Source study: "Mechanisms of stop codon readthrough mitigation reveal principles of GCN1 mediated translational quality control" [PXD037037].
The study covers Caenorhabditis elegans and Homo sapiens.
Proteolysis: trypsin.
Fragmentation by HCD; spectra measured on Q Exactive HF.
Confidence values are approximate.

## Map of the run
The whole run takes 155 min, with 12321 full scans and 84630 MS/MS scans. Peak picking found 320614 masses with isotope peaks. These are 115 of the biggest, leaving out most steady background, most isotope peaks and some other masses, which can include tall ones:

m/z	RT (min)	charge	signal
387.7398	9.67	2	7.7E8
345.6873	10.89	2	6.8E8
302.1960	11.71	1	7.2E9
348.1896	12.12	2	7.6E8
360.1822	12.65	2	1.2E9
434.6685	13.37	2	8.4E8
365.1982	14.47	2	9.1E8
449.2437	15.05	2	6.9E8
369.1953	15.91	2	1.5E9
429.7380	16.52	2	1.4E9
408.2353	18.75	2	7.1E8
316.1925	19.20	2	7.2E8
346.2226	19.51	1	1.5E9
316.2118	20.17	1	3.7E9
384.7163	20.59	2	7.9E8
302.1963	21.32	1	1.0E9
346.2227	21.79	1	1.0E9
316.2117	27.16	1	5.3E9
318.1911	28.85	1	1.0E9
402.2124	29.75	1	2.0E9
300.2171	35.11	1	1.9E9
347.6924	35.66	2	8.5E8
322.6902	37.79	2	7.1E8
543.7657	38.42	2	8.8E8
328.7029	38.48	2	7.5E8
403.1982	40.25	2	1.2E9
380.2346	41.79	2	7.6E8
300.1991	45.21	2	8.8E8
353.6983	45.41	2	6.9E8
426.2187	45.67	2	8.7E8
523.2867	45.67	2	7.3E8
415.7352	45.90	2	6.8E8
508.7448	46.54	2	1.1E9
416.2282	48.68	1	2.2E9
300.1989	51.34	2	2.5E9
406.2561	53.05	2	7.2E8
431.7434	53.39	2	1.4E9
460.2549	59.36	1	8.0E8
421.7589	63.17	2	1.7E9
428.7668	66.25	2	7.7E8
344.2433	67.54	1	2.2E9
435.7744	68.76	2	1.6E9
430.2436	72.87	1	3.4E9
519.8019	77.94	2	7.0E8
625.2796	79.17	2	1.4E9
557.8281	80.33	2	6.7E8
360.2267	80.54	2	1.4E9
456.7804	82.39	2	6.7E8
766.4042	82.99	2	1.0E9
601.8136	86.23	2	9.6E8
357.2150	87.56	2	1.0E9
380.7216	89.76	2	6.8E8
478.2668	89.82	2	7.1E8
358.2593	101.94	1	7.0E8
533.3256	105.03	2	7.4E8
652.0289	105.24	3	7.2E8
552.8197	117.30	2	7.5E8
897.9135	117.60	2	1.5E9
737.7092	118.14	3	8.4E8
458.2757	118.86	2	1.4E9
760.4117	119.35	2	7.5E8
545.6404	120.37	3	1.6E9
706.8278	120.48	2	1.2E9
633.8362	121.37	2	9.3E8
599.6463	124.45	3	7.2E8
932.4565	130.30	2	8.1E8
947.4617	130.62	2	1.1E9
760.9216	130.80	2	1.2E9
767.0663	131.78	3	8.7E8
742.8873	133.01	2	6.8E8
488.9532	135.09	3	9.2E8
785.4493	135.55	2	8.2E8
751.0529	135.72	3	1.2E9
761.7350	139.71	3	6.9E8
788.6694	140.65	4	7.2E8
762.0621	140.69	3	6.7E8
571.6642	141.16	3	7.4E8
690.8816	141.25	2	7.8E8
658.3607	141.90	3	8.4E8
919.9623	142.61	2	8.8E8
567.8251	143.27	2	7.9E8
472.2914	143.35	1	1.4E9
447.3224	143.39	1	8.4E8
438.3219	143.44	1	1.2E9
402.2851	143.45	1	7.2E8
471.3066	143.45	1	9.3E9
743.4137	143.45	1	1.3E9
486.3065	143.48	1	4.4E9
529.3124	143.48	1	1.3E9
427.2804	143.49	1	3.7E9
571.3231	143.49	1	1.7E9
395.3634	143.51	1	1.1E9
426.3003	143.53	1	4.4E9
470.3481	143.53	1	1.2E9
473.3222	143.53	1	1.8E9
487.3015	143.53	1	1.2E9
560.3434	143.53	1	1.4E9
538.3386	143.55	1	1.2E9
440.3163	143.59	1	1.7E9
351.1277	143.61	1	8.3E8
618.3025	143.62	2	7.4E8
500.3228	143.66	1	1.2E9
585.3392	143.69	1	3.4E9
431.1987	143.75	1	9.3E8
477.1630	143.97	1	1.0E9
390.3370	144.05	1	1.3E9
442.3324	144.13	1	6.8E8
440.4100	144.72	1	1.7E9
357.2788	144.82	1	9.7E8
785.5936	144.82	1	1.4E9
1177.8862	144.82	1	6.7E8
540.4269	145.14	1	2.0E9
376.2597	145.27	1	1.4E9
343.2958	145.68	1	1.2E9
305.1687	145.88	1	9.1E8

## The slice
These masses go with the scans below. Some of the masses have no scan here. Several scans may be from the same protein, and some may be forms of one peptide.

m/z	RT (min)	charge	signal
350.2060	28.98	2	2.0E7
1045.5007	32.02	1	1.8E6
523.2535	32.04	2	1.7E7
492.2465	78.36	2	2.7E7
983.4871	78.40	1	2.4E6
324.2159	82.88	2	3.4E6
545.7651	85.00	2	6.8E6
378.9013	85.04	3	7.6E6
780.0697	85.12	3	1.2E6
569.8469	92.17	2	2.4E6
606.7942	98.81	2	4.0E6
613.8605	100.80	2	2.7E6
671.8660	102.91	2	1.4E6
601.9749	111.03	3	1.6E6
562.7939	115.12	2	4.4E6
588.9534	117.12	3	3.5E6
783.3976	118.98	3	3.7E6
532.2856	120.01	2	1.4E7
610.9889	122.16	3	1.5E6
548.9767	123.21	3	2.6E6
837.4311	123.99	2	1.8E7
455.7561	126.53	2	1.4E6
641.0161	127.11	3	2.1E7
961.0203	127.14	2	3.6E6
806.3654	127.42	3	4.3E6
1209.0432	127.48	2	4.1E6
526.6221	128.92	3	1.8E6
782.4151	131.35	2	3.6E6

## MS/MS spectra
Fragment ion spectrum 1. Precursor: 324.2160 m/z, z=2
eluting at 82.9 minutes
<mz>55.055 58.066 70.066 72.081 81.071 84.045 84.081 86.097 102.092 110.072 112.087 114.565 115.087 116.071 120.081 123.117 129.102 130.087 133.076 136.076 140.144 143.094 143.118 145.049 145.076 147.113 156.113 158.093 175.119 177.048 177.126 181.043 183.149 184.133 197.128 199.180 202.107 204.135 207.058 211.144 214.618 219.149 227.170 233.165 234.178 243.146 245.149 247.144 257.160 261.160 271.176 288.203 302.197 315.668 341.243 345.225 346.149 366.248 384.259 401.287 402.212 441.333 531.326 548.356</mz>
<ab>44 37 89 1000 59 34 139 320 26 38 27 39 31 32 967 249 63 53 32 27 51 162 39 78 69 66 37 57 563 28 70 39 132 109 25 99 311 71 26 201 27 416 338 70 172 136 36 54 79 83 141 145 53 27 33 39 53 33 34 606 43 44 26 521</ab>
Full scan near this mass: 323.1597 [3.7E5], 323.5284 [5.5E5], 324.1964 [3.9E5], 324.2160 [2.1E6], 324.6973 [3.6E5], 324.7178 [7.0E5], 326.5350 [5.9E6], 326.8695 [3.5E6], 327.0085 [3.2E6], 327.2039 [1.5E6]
Rank 1: no confident match

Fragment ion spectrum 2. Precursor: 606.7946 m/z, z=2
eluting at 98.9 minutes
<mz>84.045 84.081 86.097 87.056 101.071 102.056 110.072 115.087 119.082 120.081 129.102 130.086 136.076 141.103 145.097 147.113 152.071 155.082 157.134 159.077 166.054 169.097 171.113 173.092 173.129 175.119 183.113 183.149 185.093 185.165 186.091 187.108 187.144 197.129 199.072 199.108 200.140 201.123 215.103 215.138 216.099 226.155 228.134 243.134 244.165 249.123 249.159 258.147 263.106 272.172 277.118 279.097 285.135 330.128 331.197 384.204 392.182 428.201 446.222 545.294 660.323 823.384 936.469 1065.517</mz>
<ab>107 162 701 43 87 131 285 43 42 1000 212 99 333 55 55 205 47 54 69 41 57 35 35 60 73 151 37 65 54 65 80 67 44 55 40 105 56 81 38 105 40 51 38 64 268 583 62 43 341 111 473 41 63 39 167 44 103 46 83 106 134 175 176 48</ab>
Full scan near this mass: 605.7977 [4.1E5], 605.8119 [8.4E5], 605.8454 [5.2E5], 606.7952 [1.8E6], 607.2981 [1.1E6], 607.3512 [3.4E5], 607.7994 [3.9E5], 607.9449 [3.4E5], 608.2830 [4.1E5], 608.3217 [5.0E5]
Rank 1: FELYDVDSPK - 99%
From: Nicotinic receptor-associated protein 1 (gem-4, Q22422)
Identified fragments: 147.113 y1; 244.165 y2; 331.197 y3; 446.222 y4; 545.294 y5; 660.323 y6; 823.384 y7; 936.469 y8; 1065.517 y9; 277.118 b2; 129.102 y1-H2O; 130.086 y1-NH3; 226.155 y2-H2O; 249.123 a2; 185.093 int. SP; 187.108 int. DV-CO; 215.103 int. DV; 215.138 int. EL-CO; 243.134 int. EL; 279.097 int. YD; 330.128 int. DVD; 392.182 int. LYD; 84.045 immonium E-H2O; 84.081 immonium K-NH3; 86.097 immonium L/I; 102.056 immonium E; 120.081 immonium F; 136.076 immonium Y

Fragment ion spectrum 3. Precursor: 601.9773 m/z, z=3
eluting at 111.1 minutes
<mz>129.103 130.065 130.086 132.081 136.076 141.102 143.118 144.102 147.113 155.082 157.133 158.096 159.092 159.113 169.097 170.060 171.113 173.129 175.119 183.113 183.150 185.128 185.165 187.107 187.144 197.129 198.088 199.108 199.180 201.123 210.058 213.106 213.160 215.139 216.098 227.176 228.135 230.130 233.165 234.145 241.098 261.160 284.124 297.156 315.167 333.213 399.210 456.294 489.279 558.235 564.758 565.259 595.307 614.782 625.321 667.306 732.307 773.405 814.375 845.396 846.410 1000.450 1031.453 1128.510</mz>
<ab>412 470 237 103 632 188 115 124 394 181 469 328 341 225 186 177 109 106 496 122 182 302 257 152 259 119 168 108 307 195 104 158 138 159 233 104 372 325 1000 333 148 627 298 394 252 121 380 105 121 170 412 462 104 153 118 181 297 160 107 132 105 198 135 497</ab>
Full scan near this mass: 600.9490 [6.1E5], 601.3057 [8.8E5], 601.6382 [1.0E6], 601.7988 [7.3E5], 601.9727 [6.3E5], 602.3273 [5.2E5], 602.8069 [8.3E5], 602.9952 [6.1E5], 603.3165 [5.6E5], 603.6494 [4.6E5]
Rank 1: WAPASTHSNLLEYVSK selected as M+1 - 90%
From: 1-phosphatidylinositol 4-kinase (CELE_Y75B8A.24, Q9XW63)
Identified fragments: 147.113 y1; 234.145 y2; 333.213 y3; 625.321 y5; 773.405 y14^2+; 129.103 y1-H2O; 130.086 y1-NH3; 230.130 a2; 136.076 immonium Y; 159.092 immonium W

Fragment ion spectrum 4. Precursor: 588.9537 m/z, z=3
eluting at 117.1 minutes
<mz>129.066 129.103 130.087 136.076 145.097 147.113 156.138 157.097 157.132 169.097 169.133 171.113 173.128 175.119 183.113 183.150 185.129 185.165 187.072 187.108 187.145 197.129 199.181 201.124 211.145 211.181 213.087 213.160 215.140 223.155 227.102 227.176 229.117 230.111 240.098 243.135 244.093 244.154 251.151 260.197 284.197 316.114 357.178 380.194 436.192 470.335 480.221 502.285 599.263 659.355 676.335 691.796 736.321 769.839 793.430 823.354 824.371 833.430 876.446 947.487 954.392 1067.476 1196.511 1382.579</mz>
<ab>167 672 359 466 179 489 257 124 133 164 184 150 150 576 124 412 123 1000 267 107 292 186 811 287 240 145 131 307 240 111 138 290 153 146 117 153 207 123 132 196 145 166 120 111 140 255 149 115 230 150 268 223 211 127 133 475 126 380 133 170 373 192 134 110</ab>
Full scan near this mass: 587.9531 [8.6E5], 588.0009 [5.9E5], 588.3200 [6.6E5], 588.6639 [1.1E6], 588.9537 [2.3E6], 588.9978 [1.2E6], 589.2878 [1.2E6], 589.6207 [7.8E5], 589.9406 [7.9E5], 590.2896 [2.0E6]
Rank 1: ILGVGEELMSHYTC(cam)R - 99%
From: Kinetochore-associated protein rod-1 (rod-1, Q20849)
Identified fragments: 175.119 y1; 599.263 y4; 736.321 y5; 823.354 y6; 954.392 y7; 1067.476 y8; 1196.511 y9; 1382.579 y11; 691.796 y11^2+; 769.839 y13^2+; 227.176 b2; 284.197 b3; 199.181 a2; 316.114 int. GEE; 136.076 immonium Y

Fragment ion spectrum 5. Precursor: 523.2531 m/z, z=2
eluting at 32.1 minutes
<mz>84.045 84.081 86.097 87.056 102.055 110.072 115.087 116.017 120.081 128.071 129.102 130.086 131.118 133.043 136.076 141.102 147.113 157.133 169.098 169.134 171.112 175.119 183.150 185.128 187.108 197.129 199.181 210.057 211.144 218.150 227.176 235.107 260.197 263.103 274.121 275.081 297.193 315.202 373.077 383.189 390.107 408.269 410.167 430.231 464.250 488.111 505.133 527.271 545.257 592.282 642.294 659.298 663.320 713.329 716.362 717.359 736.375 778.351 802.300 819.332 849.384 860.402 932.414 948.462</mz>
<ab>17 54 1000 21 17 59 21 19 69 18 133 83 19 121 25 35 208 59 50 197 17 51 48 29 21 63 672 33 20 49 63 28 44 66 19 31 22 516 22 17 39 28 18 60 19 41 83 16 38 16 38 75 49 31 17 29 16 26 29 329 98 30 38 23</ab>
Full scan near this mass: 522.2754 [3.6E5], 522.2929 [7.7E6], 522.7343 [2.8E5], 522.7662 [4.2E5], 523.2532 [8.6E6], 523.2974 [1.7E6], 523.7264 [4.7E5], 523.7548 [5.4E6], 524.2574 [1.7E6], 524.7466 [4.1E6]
Rank 1: LIC(cam)NDDPAK - 99%
From: Transthyretin-like family protein (ttr-32, Q95Y92)
Identified fragments: 147.113 y1; 218.150 y2; 315.202 y3; 430.231 y4; 545.257 y5; 659.298 y6; 819.332 y7; 410.167 y7^2+; 932.414 y8; 227.176 b2; 129.102 y1-H2O; 130.086 y1-NH3; 297.193 y3-H2O; 802.300 y7-NH3; 199.181 a2; 141.102 int. PA-CO; 169.098 int. PA; 274.121 int. IC(cam); 275.081 int. C(cam)N; 390.107 int. C(cam)ND; 505.133 int. C(cam)NDD; 84.081 immonium K-NH3; 86.097 immonium L/I; 87.056 immonium N; 133.043 immonium C(cam)

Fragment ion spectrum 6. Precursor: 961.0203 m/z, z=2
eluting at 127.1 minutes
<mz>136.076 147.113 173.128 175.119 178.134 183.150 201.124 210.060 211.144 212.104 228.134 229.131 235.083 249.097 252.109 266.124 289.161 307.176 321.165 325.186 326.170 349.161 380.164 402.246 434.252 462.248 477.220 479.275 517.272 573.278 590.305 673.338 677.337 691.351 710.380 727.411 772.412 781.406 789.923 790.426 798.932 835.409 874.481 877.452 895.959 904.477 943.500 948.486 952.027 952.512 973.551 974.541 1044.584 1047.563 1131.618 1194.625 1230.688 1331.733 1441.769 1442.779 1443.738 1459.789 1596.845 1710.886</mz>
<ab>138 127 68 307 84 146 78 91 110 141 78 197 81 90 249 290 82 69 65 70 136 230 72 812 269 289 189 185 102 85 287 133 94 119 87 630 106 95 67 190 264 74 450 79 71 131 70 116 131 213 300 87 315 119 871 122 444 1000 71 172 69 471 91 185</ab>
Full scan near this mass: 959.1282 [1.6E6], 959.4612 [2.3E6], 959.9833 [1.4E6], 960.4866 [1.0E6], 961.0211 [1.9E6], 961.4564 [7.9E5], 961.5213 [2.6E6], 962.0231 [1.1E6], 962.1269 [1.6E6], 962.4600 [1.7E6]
Rank 1: LPNHQTVSAVFPLDLNR - 99%
From: Nicotinic receptor-associated protein 1 (gem-4, Q22422)
Identified fragments: 175.119 y1; 289.161 y2; 402.246 y3; 517.272 y4; 727.411 y6; 874.481 y7; 973.551 y8; 1044.584 y9; 1131.618 y10; 1230.688 y11; 1331.733 y12; 1459.789 y13; 1596.845 y14; 798.932 y14^2+; 1710.886 y15; 904.477 y16^2+; 211.144 b2; 325.186 b3; 462.248 b4; 590.305 b5; 691.351 b6; 790.426 b7; 877.452 b8; 948.486 b9; 1047.563 b10; 1194.625 b11; 710.380 y6-NH3; 1441.769 y13-H2O; 1442.779 y13-NH3; 789.923 y14-H2O^2+; 895.959 y16-NH3^2+; 307.176 b3-H2O; 573.278 b5-NH3; 673.338 b6-H2O; 772.412 b7-H2O; 183.150 a2; 434.252 a4; 952.027 precursor-H2O^2+; 952.512 precursor-NH3^2+; 173.128 int. TV-CO; 201.124 int. TV; 212.104 int. PN; 228.134 int. LN; 252.109 int. NH; 266.124 int. HQ; 326.170 int. PLD; 349.161 int. PNH; 477.220 int. PNHQ; 677.337 int. PNHQTV

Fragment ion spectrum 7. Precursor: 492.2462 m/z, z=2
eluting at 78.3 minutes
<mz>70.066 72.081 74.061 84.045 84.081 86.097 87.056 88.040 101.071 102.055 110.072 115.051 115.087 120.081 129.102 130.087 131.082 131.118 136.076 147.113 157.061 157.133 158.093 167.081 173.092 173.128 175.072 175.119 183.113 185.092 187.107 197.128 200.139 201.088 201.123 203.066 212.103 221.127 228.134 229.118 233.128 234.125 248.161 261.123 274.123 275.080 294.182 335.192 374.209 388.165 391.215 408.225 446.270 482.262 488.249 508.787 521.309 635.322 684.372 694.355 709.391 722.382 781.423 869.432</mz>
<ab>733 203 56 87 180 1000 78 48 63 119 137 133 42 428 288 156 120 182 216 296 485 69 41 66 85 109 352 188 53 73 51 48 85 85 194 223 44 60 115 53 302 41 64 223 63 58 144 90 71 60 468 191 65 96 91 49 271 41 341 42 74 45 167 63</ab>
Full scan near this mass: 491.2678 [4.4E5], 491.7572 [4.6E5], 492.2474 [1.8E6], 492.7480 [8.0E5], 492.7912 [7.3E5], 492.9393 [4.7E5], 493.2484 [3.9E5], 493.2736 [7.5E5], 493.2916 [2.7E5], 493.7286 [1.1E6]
Rank 1: SDPYLNFK - 99%
From: Nicotinic receptor-associated protein 1 (gem-4, Q22422)
Identified fragments: 147.113 y1; 294.182 y2; 408.225 y3; 521.309 y4; 684.372 y5; 781.423 y6; 391.215 y6^2+; 203.066 b2; 129.102 y1-H2O; 130.087 y1-NH3; 175.072 a2; 200.139 int. LN-CO; 228.134 int. LN; 233.128 int. PY-CO; 261.123 int. PY; 374.209 int. PYL; 488.249 int. PYLN; 635.322 int. PYLNF; 70.066 immonium P; 84.081 immonium K-NH3; 86.097 immonium L/I; 87.056 immonium N; 88.040 immonium D; 120.081 immonium F; 136.076 immonium Y

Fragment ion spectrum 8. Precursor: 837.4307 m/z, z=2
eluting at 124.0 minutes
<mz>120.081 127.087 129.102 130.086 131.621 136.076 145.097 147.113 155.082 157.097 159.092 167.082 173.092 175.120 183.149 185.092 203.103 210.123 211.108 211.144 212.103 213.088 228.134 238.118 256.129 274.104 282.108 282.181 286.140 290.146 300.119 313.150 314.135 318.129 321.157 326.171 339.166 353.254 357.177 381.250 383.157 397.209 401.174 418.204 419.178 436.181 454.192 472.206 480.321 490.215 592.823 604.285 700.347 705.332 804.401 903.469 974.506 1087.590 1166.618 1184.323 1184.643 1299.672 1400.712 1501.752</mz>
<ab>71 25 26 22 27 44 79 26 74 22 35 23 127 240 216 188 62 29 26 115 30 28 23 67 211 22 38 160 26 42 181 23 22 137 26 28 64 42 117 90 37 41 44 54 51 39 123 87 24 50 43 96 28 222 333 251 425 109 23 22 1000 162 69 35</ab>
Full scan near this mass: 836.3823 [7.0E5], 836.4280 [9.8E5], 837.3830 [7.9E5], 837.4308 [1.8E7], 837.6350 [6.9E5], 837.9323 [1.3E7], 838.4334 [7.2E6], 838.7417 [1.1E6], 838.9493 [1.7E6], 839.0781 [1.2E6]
Rank 1: ATTTDPIAVVTWQDR - 99%
From: Nicotinic receptor-associated protein 1 (gem-4, Q22422)
Identified fragments: 175.120 y1; 290.146 y2; 418.204 y3; 604.285 y4; 705.332 y5; 804.401 y6; 903.469 y7; 974.506 y8; 1087.590 y9; 1184.643 y10; 592.823 y10^2+; 1299.672 y11; 1400.712 y12; 1501.752 y13; 173.092 b2; 490.215 b5; 700.347 b7; 401.174 y3-NH3; 155.082 b2-H2O; 256.129 b3-H2O; 357.177 b4-H2O; 472.206 b5-H2O; 145.097 a2; 183.149 int. PI-CO; 185.092 int. DP-CO; 203.103 int. TT; 211.144 int. PI; 213.088 int. DP; 282.181 int. PIA; 300.119 int. TTD-H2O; 314.135 int. TDP; 318.129 int. TTD; 326.171 int. DPI; 381.250 int. PIAV; 397.209 int. DPIA; 419.178 int. TTTD; 480.321 int. PIAVV; 159.092 immonium W

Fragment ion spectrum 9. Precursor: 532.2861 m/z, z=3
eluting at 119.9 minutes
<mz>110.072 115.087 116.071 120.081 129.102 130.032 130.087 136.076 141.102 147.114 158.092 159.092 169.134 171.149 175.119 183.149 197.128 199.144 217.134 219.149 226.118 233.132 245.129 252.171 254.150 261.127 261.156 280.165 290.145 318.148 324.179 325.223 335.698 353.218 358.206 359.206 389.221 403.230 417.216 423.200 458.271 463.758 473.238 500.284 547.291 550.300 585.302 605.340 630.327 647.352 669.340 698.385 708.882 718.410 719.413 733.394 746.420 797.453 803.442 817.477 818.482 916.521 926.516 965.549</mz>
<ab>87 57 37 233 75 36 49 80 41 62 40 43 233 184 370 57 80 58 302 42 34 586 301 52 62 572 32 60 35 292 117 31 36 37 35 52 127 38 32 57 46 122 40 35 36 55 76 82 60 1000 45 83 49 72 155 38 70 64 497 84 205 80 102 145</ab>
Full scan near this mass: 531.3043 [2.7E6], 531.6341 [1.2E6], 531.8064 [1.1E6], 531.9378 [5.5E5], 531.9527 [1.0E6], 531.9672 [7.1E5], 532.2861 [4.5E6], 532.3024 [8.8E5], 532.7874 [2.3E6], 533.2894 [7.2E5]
Rank 1: IAERDIVQFVTM(ox)R selected as M+1 - 50%
From: Nicotinic receptor-associated protein 1 (gem-4, Q22422), if the peptide is right
Identified fragments: 175.119 y1; 423.200 y3; 669.340 y5; 585.302 b5; 698.385 b6; 797.453 b7; 158.092 y1-NH3; 359.206 y3-CH4SO; 458.271 y4-CH4SO; 605.340 y5-CH4SO; 120.081 immonium F

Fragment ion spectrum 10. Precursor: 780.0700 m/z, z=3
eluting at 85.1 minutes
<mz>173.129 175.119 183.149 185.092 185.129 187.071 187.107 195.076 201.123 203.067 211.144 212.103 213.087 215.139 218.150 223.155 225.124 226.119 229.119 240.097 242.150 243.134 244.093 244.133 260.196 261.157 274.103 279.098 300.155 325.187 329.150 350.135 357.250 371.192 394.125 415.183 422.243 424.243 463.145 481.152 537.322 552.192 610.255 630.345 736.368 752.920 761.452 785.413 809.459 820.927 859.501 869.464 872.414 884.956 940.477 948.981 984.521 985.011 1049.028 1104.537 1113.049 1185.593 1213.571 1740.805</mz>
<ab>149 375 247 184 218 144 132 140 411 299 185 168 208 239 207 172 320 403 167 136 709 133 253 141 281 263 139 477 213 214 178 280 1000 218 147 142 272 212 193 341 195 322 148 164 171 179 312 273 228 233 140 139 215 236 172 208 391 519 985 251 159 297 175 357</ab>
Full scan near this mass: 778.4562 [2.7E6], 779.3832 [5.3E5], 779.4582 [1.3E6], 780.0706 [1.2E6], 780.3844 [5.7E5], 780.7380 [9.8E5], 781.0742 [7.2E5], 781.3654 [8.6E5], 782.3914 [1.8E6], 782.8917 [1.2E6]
Rank 1: IQEAQQAPLRESEEVTGDPIK - 99%
From: Ubiquitin-like domain-containing protein (CELE_F52C6.2, O44821)
Identified fragments: 260.196 y2; 357.250 y3; 630.345 y6; 785.413 y14^2+; 820.927 y15^2+; 884.956 y16^2+; 948.981 y17^2+; 1049.028 y19^2+; 1113.049 y20^2+; 242.150 b2; 371.192 b3; 940.477 y17-NH3^2+; 1104.537 y20-NH3^2+; 225.124 b2-NH3; 274.103 int. TGD

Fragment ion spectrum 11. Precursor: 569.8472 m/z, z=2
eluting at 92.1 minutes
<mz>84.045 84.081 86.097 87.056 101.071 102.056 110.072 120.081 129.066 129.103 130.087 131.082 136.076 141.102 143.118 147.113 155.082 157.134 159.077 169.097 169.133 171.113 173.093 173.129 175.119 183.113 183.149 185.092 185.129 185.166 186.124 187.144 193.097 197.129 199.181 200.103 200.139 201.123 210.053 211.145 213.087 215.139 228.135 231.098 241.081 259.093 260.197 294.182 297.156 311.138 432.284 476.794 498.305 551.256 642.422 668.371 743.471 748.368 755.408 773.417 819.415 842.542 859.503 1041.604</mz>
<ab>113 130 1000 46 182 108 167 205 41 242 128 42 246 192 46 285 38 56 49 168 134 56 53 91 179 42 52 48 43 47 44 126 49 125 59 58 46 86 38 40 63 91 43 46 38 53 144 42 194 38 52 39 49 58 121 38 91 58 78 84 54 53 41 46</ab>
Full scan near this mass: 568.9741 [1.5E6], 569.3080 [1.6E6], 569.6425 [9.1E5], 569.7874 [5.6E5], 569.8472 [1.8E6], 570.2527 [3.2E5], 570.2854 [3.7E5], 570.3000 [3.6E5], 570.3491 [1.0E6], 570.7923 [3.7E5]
Rank 1: no peptide assigned

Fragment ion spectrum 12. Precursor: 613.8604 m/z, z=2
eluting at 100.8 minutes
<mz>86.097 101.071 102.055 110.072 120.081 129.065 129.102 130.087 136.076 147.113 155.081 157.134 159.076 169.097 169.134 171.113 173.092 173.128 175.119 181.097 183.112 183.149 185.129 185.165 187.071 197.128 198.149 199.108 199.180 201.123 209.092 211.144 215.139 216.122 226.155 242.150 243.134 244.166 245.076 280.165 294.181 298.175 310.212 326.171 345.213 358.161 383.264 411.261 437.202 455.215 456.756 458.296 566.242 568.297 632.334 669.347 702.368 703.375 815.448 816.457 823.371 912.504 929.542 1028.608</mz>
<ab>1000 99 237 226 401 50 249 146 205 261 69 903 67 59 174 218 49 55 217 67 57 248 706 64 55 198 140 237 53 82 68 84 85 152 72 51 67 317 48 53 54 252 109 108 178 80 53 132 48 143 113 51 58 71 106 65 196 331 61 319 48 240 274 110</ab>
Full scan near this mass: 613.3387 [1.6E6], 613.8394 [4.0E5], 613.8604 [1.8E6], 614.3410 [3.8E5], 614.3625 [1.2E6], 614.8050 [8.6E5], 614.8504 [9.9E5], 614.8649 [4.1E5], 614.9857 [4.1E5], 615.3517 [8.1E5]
Rank 1: TPVLIATENLR - 99%
From: 1-phosphatidylinositol 4-kinase (CELE_Y75B8A.24, Q9XW63)
Identified fragments: 175.119 y1; 632.334 y5; 703.375 y6; 816.457 y7; 929.542 y8; 1028.608 y9; 199.108 b2; 298.175 b3; 411.261 b4; 456.756 y8-NH3^2+; 181.097 b2-H2O; 280.165 b3-H2O; 171.113 a2; 383.264 a4; 310.212 int. PVL; 86.097 immonium L/I; 102.055 immonium E
Likely interfering peptide: ALEPIDEITPK (2+), giving 147.113 y1; 185.129 b2; 244.166 y2; 345.213 y3; 458.296 y4; 702.368 y6; 815.448 y7; 912.504 y8

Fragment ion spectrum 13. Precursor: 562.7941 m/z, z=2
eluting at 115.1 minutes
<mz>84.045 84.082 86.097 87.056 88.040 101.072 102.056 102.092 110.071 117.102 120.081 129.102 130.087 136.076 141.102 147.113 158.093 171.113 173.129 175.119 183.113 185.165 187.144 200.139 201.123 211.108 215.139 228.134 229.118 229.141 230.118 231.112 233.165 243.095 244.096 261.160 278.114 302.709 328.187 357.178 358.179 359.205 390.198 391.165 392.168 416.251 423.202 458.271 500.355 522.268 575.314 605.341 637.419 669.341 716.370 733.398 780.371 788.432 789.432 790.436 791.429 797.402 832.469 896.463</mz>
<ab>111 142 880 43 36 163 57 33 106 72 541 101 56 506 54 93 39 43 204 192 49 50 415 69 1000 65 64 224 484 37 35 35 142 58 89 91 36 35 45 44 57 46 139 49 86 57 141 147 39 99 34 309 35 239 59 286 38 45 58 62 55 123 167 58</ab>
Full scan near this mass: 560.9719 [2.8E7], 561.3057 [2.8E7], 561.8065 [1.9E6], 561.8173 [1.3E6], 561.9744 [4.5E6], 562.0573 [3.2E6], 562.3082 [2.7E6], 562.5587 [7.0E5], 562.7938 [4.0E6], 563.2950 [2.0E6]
Rank 1: DIVQFVTM(ox)R - 99%
From: Nicotinic receptor-associated protein 1 (gem-4, Q22422)
Identified fragments: 175.119 y1; 423.202 y3; 522.268 y4; 669.341 y5; 797.402 y6; 896.463 y7; 229.118 b2; 328.187 b3; 158.093 y1-NH3; 359.205 y3-CH4SO; 458.271 y4-CH4SO; 605.341 y5-CH4SO; 733.398 y6-CH4SO; 780.371 y6-NH3; 390.198 y6-H2O^2+; 832.469 y7-CH4SO; 211.108 b2-H2O; 88.040 a1; 201.123 a2; 200.139 int. VQ-CO; 228.134 int. VQ; 84.045 immonium Q-NH3; 86.097 immonium L/I; 101.072 immonium Q; 120.081 immonium F

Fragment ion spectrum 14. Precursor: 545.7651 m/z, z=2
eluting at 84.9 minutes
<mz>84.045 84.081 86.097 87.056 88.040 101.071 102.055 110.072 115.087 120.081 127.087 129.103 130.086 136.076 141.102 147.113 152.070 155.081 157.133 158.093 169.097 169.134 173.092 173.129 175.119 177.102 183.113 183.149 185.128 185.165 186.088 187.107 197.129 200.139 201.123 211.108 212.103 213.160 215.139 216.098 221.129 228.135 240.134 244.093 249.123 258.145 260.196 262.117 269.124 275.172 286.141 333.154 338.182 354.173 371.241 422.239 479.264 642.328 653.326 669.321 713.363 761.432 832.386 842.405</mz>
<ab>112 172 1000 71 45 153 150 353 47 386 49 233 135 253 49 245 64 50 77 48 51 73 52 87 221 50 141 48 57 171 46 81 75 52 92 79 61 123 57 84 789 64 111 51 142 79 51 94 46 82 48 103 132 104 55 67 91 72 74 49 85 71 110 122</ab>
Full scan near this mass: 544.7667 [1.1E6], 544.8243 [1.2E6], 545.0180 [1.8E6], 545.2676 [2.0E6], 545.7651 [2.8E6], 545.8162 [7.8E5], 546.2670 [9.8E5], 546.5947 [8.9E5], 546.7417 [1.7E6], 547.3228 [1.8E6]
Rank 1: TFEAYGFGAK - 99%
From: Nicotinic receptor-associated protein 1 (gem-4, Q22422)
Identified fragments: 147.113 y1; 275.172 y3; 422.239 y4; 479.264 y5; 240.134 y5^2+; 642.328 y6; 713.363 y7; 842.405 y8; 249.123 b2; 129.103 y1-H2O; 130.086 y1-NH3; 200.139 y2-H2O; 201.123 y2-NH3; 258.145 y3-NH3; 221.129 a2; 262.117 int. GFG; 333.154 int. GFGA; 84.045 immonium E-H2O; 84.081 immonium K-NH3; 102.055 immonium E; 120.081 immonium F; 136.076 immonium Y

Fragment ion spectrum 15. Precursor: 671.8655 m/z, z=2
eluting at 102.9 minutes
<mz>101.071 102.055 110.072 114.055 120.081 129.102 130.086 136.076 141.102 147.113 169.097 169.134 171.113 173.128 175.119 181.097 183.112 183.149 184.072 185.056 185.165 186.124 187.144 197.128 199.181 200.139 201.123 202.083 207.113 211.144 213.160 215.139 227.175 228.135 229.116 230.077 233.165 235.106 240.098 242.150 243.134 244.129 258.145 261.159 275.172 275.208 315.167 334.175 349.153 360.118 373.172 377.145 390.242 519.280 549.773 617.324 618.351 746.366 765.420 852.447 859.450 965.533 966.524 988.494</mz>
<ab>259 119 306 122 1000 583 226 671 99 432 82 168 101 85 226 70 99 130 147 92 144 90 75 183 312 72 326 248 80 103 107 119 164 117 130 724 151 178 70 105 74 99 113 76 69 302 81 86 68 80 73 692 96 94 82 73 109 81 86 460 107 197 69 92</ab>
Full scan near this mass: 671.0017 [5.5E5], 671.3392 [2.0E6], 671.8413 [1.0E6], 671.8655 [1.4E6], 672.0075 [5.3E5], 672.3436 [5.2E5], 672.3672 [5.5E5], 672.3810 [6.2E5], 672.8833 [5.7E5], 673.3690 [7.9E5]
Rank 1: LLQELEDNLQK - 90%
From: 1-phosphatidylinositol 4-kinase (CELE_Y75B8A.24, Q9XW63)
Identified fragments: 147.113 y1; 275.172 y2; 617.324 y5; 746.366 y6; 859.450 y7; 988.494 y8; 227.175 b2; 129.102 y1-H2O; 130.086 y1-NH3; 258.145 y2-NH3; 549.773 y9-H2O^2+; 199.181 a2; 101.071 immonium Q; 102.055 immonium E
Likely interfering peptide: NDFISFVEDKK (2+), giving 230.077 b2; 275.208 y2; 377.145 b3; 519.280 y4; 852.447 y7; 965.533 y8

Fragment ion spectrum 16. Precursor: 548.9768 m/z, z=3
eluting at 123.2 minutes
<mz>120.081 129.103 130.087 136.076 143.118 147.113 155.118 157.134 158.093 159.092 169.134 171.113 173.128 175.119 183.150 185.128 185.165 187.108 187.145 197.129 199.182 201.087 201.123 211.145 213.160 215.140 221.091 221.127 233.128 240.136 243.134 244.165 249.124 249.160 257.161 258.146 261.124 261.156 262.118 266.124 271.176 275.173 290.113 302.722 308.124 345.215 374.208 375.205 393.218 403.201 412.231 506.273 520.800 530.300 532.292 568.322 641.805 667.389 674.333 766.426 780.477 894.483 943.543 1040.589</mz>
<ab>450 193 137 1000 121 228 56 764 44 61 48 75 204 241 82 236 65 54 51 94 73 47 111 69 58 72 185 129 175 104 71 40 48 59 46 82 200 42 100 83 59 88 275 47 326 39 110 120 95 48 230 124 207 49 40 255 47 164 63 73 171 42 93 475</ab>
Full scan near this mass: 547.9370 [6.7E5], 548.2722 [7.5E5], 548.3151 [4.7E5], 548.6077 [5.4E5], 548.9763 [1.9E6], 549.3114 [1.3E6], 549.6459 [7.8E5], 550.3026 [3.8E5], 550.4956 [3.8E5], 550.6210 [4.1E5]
Rank 1: ALYGSIPYLVGVHQK - 99%
From: Glycoside hydrolase family 31 N-terminal domain-containing protein (aagr-4, O17352)
Identified fragments: 147.113 y1; 275.173 y2; 412.231 y3; 568.322 y5; 667.389 y6; 780.477 y7; 943.543 y8; 1040.589 y9; 520.800 y9^2+; 185.128 b2; 129.103 y1-H2O; 130.087 y1-NH3; 257.161 y2-H2O; 258.146 y2-NH3; 157.134 a2; 173.128 int. SI-CO; 183.150 int. IP-CO; 185.165 int. LV-CO; 201.123 int. SI; 211.145 int. IP; 213.160 int. LV; 221.091 int. YG; 233.128 int. PY-CO; 261.124 int. PY; 266.124 int. HQ; 290.113 int. YGS-H2O; 308.124 int. YGS; 374.208 int. IPY; 530.300 int. PYLVG; 136.076 immonium Y

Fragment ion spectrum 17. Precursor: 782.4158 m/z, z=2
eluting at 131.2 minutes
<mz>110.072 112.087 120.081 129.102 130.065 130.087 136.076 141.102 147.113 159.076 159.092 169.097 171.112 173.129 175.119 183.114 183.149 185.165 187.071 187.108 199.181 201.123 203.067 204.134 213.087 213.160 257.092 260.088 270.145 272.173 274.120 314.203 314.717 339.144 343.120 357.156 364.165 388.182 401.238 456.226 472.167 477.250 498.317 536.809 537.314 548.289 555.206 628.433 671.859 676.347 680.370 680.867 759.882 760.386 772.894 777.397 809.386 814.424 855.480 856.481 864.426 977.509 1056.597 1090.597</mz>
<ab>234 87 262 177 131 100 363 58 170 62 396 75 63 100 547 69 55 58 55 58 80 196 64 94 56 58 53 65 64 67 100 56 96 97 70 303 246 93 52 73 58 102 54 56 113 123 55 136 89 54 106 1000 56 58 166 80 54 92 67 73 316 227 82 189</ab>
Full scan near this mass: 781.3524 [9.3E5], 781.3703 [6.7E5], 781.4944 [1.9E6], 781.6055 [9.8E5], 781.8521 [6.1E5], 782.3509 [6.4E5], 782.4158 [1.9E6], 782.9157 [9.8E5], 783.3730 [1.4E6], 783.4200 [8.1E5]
Rank 1: WSTVLISTQALC(cam)GK - 99%
From: Nicotinic receptor-associated protein 1 (gem-4, Q22422)
Identified fragments: 147.113 y1; 204.134 y2; 364.165 y3; 477.250 y4; 548.289 y5; 676.347 y6; 777.397 y7; 864.426 y8; 977.509 y9; 1090.597 y10; 274.120 b2; 129.102 y1-H2O; 130.087 y1-NH3; 187.108 y2-NH3; 680.370 y13-H2O^2+; 680.867 y13-NH3^2+; 357.156 b3-H2O; 456.226 b4-H2O; 173.129 int. TV-CO; 183.114 int. TV-H2O; 185.165 int. VL-CO; 201.123 int. TV; 213.160 int. VL; 388.182 int. STQA; 401.238 int. STVL; 159.092 immonium W

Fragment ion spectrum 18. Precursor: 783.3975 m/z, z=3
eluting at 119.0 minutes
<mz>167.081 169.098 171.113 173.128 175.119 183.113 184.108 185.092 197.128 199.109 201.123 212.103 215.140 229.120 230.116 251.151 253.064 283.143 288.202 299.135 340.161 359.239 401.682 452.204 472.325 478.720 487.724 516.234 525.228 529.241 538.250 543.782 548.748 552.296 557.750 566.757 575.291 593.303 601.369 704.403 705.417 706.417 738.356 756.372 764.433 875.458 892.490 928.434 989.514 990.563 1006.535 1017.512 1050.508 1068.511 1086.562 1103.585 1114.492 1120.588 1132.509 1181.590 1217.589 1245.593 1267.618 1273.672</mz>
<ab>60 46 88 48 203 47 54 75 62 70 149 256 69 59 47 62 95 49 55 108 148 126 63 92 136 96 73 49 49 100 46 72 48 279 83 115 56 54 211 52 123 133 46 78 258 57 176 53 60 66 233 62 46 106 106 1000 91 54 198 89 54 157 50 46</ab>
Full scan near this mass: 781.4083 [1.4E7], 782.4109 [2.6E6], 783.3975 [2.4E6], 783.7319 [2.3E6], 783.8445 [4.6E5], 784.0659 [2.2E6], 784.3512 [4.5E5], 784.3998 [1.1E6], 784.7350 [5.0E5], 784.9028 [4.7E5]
Rank 1: TPGSLHYM(ox)ATGIPNQYEIALR - 99%
From: Nicotinic receptor-associated protein 1 (gem-4, Q22422)
Identified fragments: 175.119 y1; 288.202 y2; 359.239 y3; 472.325 y4; 601.369 y5; 764.433 y6; 892.490 y7; 1006.535 y8; 1103.585 y9; 552.296 y9^2+; 1273.672 y11; 199.109 b2; 593.303 b6; 756.372 b7; 452.204 b8^2+; 487.724 b9^2+; 538.250 b10^2+; 1132.509 b11; 566.757 b11^2+; 1245.593 b12; 875.458 y7-NH3; 989.514 y8-NH3; 1086.562 y9-NH3; 543.782 y9-NH3^2+; 575.291 b6-H2O; 738.356 b7-H2O; 478.720 b9-H2O^2+; 529.241 b10-H2O^2+; 1068.511 b11-CH4SO; 1114.492 b11-H2O; 557.750 b11-H2O^2+; 1181.590 b12-CH4SO; 171.113 a2; 173.128 int. SL-CO; 183.113 int. SL-H2O; 184.108 int. PN-CO; 201.123 int. SL; 212.103 int. PN; 230.116 int. ATG; 251.151 int. LH; 340.161 int. PNQ

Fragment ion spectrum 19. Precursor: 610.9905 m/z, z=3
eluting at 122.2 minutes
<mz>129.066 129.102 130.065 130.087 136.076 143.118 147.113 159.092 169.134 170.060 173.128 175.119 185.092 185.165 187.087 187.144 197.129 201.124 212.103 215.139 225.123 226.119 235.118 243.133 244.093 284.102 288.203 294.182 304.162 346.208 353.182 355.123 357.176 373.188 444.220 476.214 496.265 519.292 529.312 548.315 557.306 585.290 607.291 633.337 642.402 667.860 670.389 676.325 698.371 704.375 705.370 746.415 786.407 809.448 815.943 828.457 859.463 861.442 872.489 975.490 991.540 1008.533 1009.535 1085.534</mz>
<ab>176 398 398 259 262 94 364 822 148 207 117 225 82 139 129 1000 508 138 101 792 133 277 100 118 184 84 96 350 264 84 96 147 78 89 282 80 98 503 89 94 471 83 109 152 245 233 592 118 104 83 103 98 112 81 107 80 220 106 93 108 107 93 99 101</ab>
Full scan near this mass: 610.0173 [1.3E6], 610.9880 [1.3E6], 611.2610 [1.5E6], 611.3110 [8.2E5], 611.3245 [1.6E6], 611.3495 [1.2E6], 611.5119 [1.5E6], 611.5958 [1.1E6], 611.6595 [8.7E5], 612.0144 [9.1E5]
Rank 1: GRTEIIWNDLNPQFK - 99%
From: Nicotinic receptor-associated protein 1 (gem-4, Q22422)
Identified fragments: 147.113 y1; 294.182 y2; 519.292 y4; 633.337 y5; 746.415 y6; 861.442 y7; 975.490 y8; 444.220 b4; 557.306 b5; 670.389 b6; 1085.534 b9; 705.370 b12^2+; 129.102 y1-H2O; 130.087 y1-NH3; 529.312 a5; 373.188 int. PQF; 159.092 immonium W

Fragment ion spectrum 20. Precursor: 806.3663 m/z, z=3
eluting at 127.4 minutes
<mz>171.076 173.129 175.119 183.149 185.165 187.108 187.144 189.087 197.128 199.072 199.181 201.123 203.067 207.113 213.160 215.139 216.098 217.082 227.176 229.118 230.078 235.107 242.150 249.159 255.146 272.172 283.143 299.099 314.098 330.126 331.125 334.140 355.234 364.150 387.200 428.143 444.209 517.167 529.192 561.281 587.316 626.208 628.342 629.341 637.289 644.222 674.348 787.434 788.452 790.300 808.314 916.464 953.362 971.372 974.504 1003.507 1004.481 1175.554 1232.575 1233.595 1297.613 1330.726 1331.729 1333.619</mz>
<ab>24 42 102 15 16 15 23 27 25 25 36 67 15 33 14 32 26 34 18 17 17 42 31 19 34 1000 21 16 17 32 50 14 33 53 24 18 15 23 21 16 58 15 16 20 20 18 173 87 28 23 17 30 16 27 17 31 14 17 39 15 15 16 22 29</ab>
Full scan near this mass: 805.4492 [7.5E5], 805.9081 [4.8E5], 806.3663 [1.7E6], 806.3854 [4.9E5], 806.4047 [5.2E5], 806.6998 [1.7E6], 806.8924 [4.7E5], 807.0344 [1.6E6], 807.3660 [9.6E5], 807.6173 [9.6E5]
Rank 1: STDGNGEFYLTGGDSEISSIDPR - 99%
From: Transthyretin-like family protein (ttr-32, Q95Y92)
Identified fragments: 175.119 y1; 272.172 y2; 387.200 y3; 587.316 y5; 674.348 y6; 787.434 y7; 916.464 y8; 1003.507 y9; 1175.554 y11; 1232.575 y12; 1333.619 y13; 189.087 b2; 808.314 b8; 971.372 b9; 255.146 y2-NH3; 171.076 b2-H2O; 644.222 b7-NH3; 790.300 b8-H2O; 953.362 b9-H2O; 173.129 int. IS-CO; 187.144 int. LT-CO; 197.128 int. LT-H2O; 199.072 int. TD-H2O; 201.123 int. IS; 203.067 int. DS; 215.139 int. LT; 216.098 int. TGG; 217.082 int. TD; 229.118 int. ID; 230.078 int. GGD; 331.125 int. TGGD; 334.140 int. GEF

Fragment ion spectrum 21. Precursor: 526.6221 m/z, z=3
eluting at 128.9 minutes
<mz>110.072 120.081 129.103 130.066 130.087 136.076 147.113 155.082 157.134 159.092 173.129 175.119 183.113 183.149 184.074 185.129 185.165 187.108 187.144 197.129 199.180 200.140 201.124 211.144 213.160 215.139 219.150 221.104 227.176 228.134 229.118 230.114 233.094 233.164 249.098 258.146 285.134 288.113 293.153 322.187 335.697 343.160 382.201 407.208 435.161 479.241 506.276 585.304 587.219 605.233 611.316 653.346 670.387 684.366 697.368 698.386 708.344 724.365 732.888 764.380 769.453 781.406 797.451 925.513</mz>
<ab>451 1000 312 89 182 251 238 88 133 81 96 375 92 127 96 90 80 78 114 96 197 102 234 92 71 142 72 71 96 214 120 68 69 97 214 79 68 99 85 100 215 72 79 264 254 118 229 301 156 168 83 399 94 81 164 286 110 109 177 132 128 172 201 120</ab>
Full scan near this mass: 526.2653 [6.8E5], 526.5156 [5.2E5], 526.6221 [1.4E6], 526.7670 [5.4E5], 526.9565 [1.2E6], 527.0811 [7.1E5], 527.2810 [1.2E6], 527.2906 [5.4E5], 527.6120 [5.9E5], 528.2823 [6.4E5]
Rank 1: IAERDIVQFVTMR - 99%
From: Nicotinic receptor-associated protein 1 (gem-4, Q22422)
Identified fragments: 175.119 y1; 407.208 y3; 506.276 y4; 653.346 y5; 781.406 y6; 697.368 y11^2+; 732.888 y12^2+; 185.129 b2; 585.304 b5; 293.153 b5^2+; 698.386 b6; 797.451 b7; 925.513 b8; 764.380 y6-NH3; 382.201 y6-H2O^2+; 157.134 a2; 670.387 a6; 173.129 int. VT-CO; 183.113 int. VT-H2O; 185.165 int. IV-CO; 200.140 int. VQ-CO; 201.124 int. VT; 213.160 int. IV; 228.134 int. VQ; 229.118 int. DI; 120.081 immonium F

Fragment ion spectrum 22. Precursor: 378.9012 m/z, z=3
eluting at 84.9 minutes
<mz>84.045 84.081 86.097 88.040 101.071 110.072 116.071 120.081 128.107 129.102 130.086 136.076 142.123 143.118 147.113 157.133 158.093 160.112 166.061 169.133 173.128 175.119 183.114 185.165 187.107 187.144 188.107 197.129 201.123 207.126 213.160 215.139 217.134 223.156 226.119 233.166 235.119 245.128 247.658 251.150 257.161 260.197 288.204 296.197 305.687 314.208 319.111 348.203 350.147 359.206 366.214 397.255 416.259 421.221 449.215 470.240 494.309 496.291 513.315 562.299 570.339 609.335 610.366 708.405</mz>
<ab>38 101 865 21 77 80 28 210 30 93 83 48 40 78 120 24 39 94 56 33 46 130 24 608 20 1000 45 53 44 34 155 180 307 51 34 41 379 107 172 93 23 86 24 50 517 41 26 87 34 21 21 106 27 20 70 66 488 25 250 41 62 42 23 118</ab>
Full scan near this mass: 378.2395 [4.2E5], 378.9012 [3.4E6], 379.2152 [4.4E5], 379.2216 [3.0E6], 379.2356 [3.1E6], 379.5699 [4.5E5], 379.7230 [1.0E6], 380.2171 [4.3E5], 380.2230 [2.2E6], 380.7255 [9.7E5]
Rank 1: LVTIVDPHIK - 99%
From: Glycoside hydrolase family 31 N-terminal domain-containing protein (aagr-4, O17352)
Identified fragments: 147.113 y1; 260.197 y2; 397.255 y3; 494.309 y4; 247.658 y4^2+; 609.335 y5; 708.405 y6; 213.160 b2; 314.208 b3; 129.102 y1-H2O; 130.086 y1-NH3; 296.197 b3-H2O; 185.165 a2; 348.203 int. PHI; 350.147 int. DPH; 449.215 int. VDPH; 84.081 immonium K-NH3; 86.097 immonium L/I; 88.040 immonium D; 110.072 immonium H

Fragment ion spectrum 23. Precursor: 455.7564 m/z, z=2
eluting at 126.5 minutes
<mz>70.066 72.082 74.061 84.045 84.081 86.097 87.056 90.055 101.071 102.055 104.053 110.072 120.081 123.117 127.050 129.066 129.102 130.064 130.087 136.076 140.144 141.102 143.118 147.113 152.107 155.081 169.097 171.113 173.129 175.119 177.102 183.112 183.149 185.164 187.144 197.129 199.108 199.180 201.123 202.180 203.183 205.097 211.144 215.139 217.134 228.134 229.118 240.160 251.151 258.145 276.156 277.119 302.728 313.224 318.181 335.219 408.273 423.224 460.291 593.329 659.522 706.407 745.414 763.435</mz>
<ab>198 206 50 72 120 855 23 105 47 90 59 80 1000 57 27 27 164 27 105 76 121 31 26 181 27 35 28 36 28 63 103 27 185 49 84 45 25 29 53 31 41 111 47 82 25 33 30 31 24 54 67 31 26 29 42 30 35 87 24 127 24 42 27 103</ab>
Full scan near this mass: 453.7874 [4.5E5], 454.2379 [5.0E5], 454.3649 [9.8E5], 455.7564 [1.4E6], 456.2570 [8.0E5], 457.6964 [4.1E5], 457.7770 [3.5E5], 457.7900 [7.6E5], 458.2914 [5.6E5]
Rank 1: FGLGLFEK - 99%
From: 1-phosphatidylinositol 4-kinase (CELE_Y75B8A.24, Q9XW63)
Identified fragments: 147.113 y1; 276.156 y2; 423.224 y3; 593.329 y5; 706.407 y6; 763.435 y7; 205.097 b2; 318.181 b3; 129.102 y1-H2O; 130.087 y1-NH3; 258.145 y2-H2O; 177.102 a2; 143.118 int. GL-CO; 171.113 int. GL; 228.134 int. GLG; 277.119 int. FE; 84.045 immonium E-H2O; 84.081 immonium K-NH3; 86.097 immonium L/I; 102.055 immonium E; 120.081 immonium F

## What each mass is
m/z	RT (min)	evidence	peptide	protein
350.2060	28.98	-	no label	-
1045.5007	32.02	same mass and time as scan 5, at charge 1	LIC(cam)NDDPAK	ttr-32
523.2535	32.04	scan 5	LIC(cam)NDDPAK	ttr-32
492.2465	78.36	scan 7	SDPYLNFK	gem-4
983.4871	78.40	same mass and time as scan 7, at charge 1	SDPYLNFK	gem-4
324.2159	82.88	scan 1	no label	-
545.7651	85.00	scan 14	TFEAYGFGAK	gem-4
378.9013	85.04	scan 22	LVTIVDPHIK	aagr-4
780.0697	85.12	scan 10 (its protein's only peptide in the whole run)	IQEAQQAPLRESEEVTGDPIK	Ubiquitin-like domain-containing protein (O44821) (rests on one peptide)
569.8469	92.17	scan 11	no label	-
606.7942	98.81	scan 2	FELYDVDSPK	gem-4
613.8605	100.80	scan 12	TPVLIATENLR	1-phosphatidylinositol 4-kinase (Q9XW63)
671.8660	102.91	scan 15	LLQELEDNLQK	1-phosphatidylinositol 4-kinase (Q9XW63)
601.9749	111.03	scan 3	WAPASTHSNLLEYVSK selected as M+1	1-phosphatidylinositol 4-kinase (Q9XW63)
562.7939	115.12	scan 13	DIVQFVTM(ox)R	gem-4
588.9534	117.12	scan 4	ILGVGEELMSHYTC(cam)R	rod-1
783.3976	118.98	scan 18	TPGSLHYM(ox)ATGIPNQYEIALR	gem-4
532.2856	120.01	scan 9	IAERDIVQFVTM(ox)R selected as M+1 (only a guess)	gem-4, if the peptide is right
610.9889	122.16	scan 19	GRTEIIWNDLNPQFK	gem-4
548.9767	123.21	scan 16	ALYGSIPYLVGVHQK	aagr-4
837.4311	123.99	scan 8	ATTTDPIAVVTWQDR	gem-4
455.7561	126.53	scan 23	FGLGLFEK	1-phosphatidylinositol 4-kinase (Q9XW63)
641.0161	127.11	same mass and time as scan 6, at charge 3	LPNHQTVSAVFPLDLNR	gem-4
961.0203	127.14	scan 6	LPNHQTVSAVFPLDLNR	gem-4
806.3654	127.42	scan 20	STDGNGEFYLTGGDSEISSIDPR	ttr-32
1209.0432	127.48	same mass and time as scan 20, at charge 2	STDGNGEFYLTGGDSEISSIDPR	ttr-32
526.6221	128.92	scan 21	IAERDIVQFVTMR	gem-4
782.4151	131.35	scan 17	WSTVLISTQALC(cam)GK	gem-4

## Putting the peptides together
- Scans 2, 6, 7, 8, 13, 14, 17, 18, 19 and 21: 10 peptides of Nicotinic receptor-associated protein 1 (gem-4, Q22422). These scans cover residues 51-65, 71-85, 102-111, 195-202, 227-240, 346-366, 380-406 and 517-529 of its 625 residues. Scan 9 may belong here too.
- Scans 3, 12, 15 and 23: 4 peptides of 1-phosphatidylinositol 4-kinase (CELE_Y75B8A.24, Q9XW63). These scans cover residues 795-805, 977-987, 1036-1051 and 1205-1212 of its 2106 residues.
- Scans 5 and 20: 2 peptides of Transthyretin-like family protein (ttr-32, Q95Y92). These scans cover residues 29-37 and 58-80 of its 139 residues.
- Scans 16 and 22: 2 peptides of Glycoside hydrolase family 31 N-terminal domain-containing protein (aagr-4, O17352). These scans cover residues 245-259 and 415-424 of its 903 residues.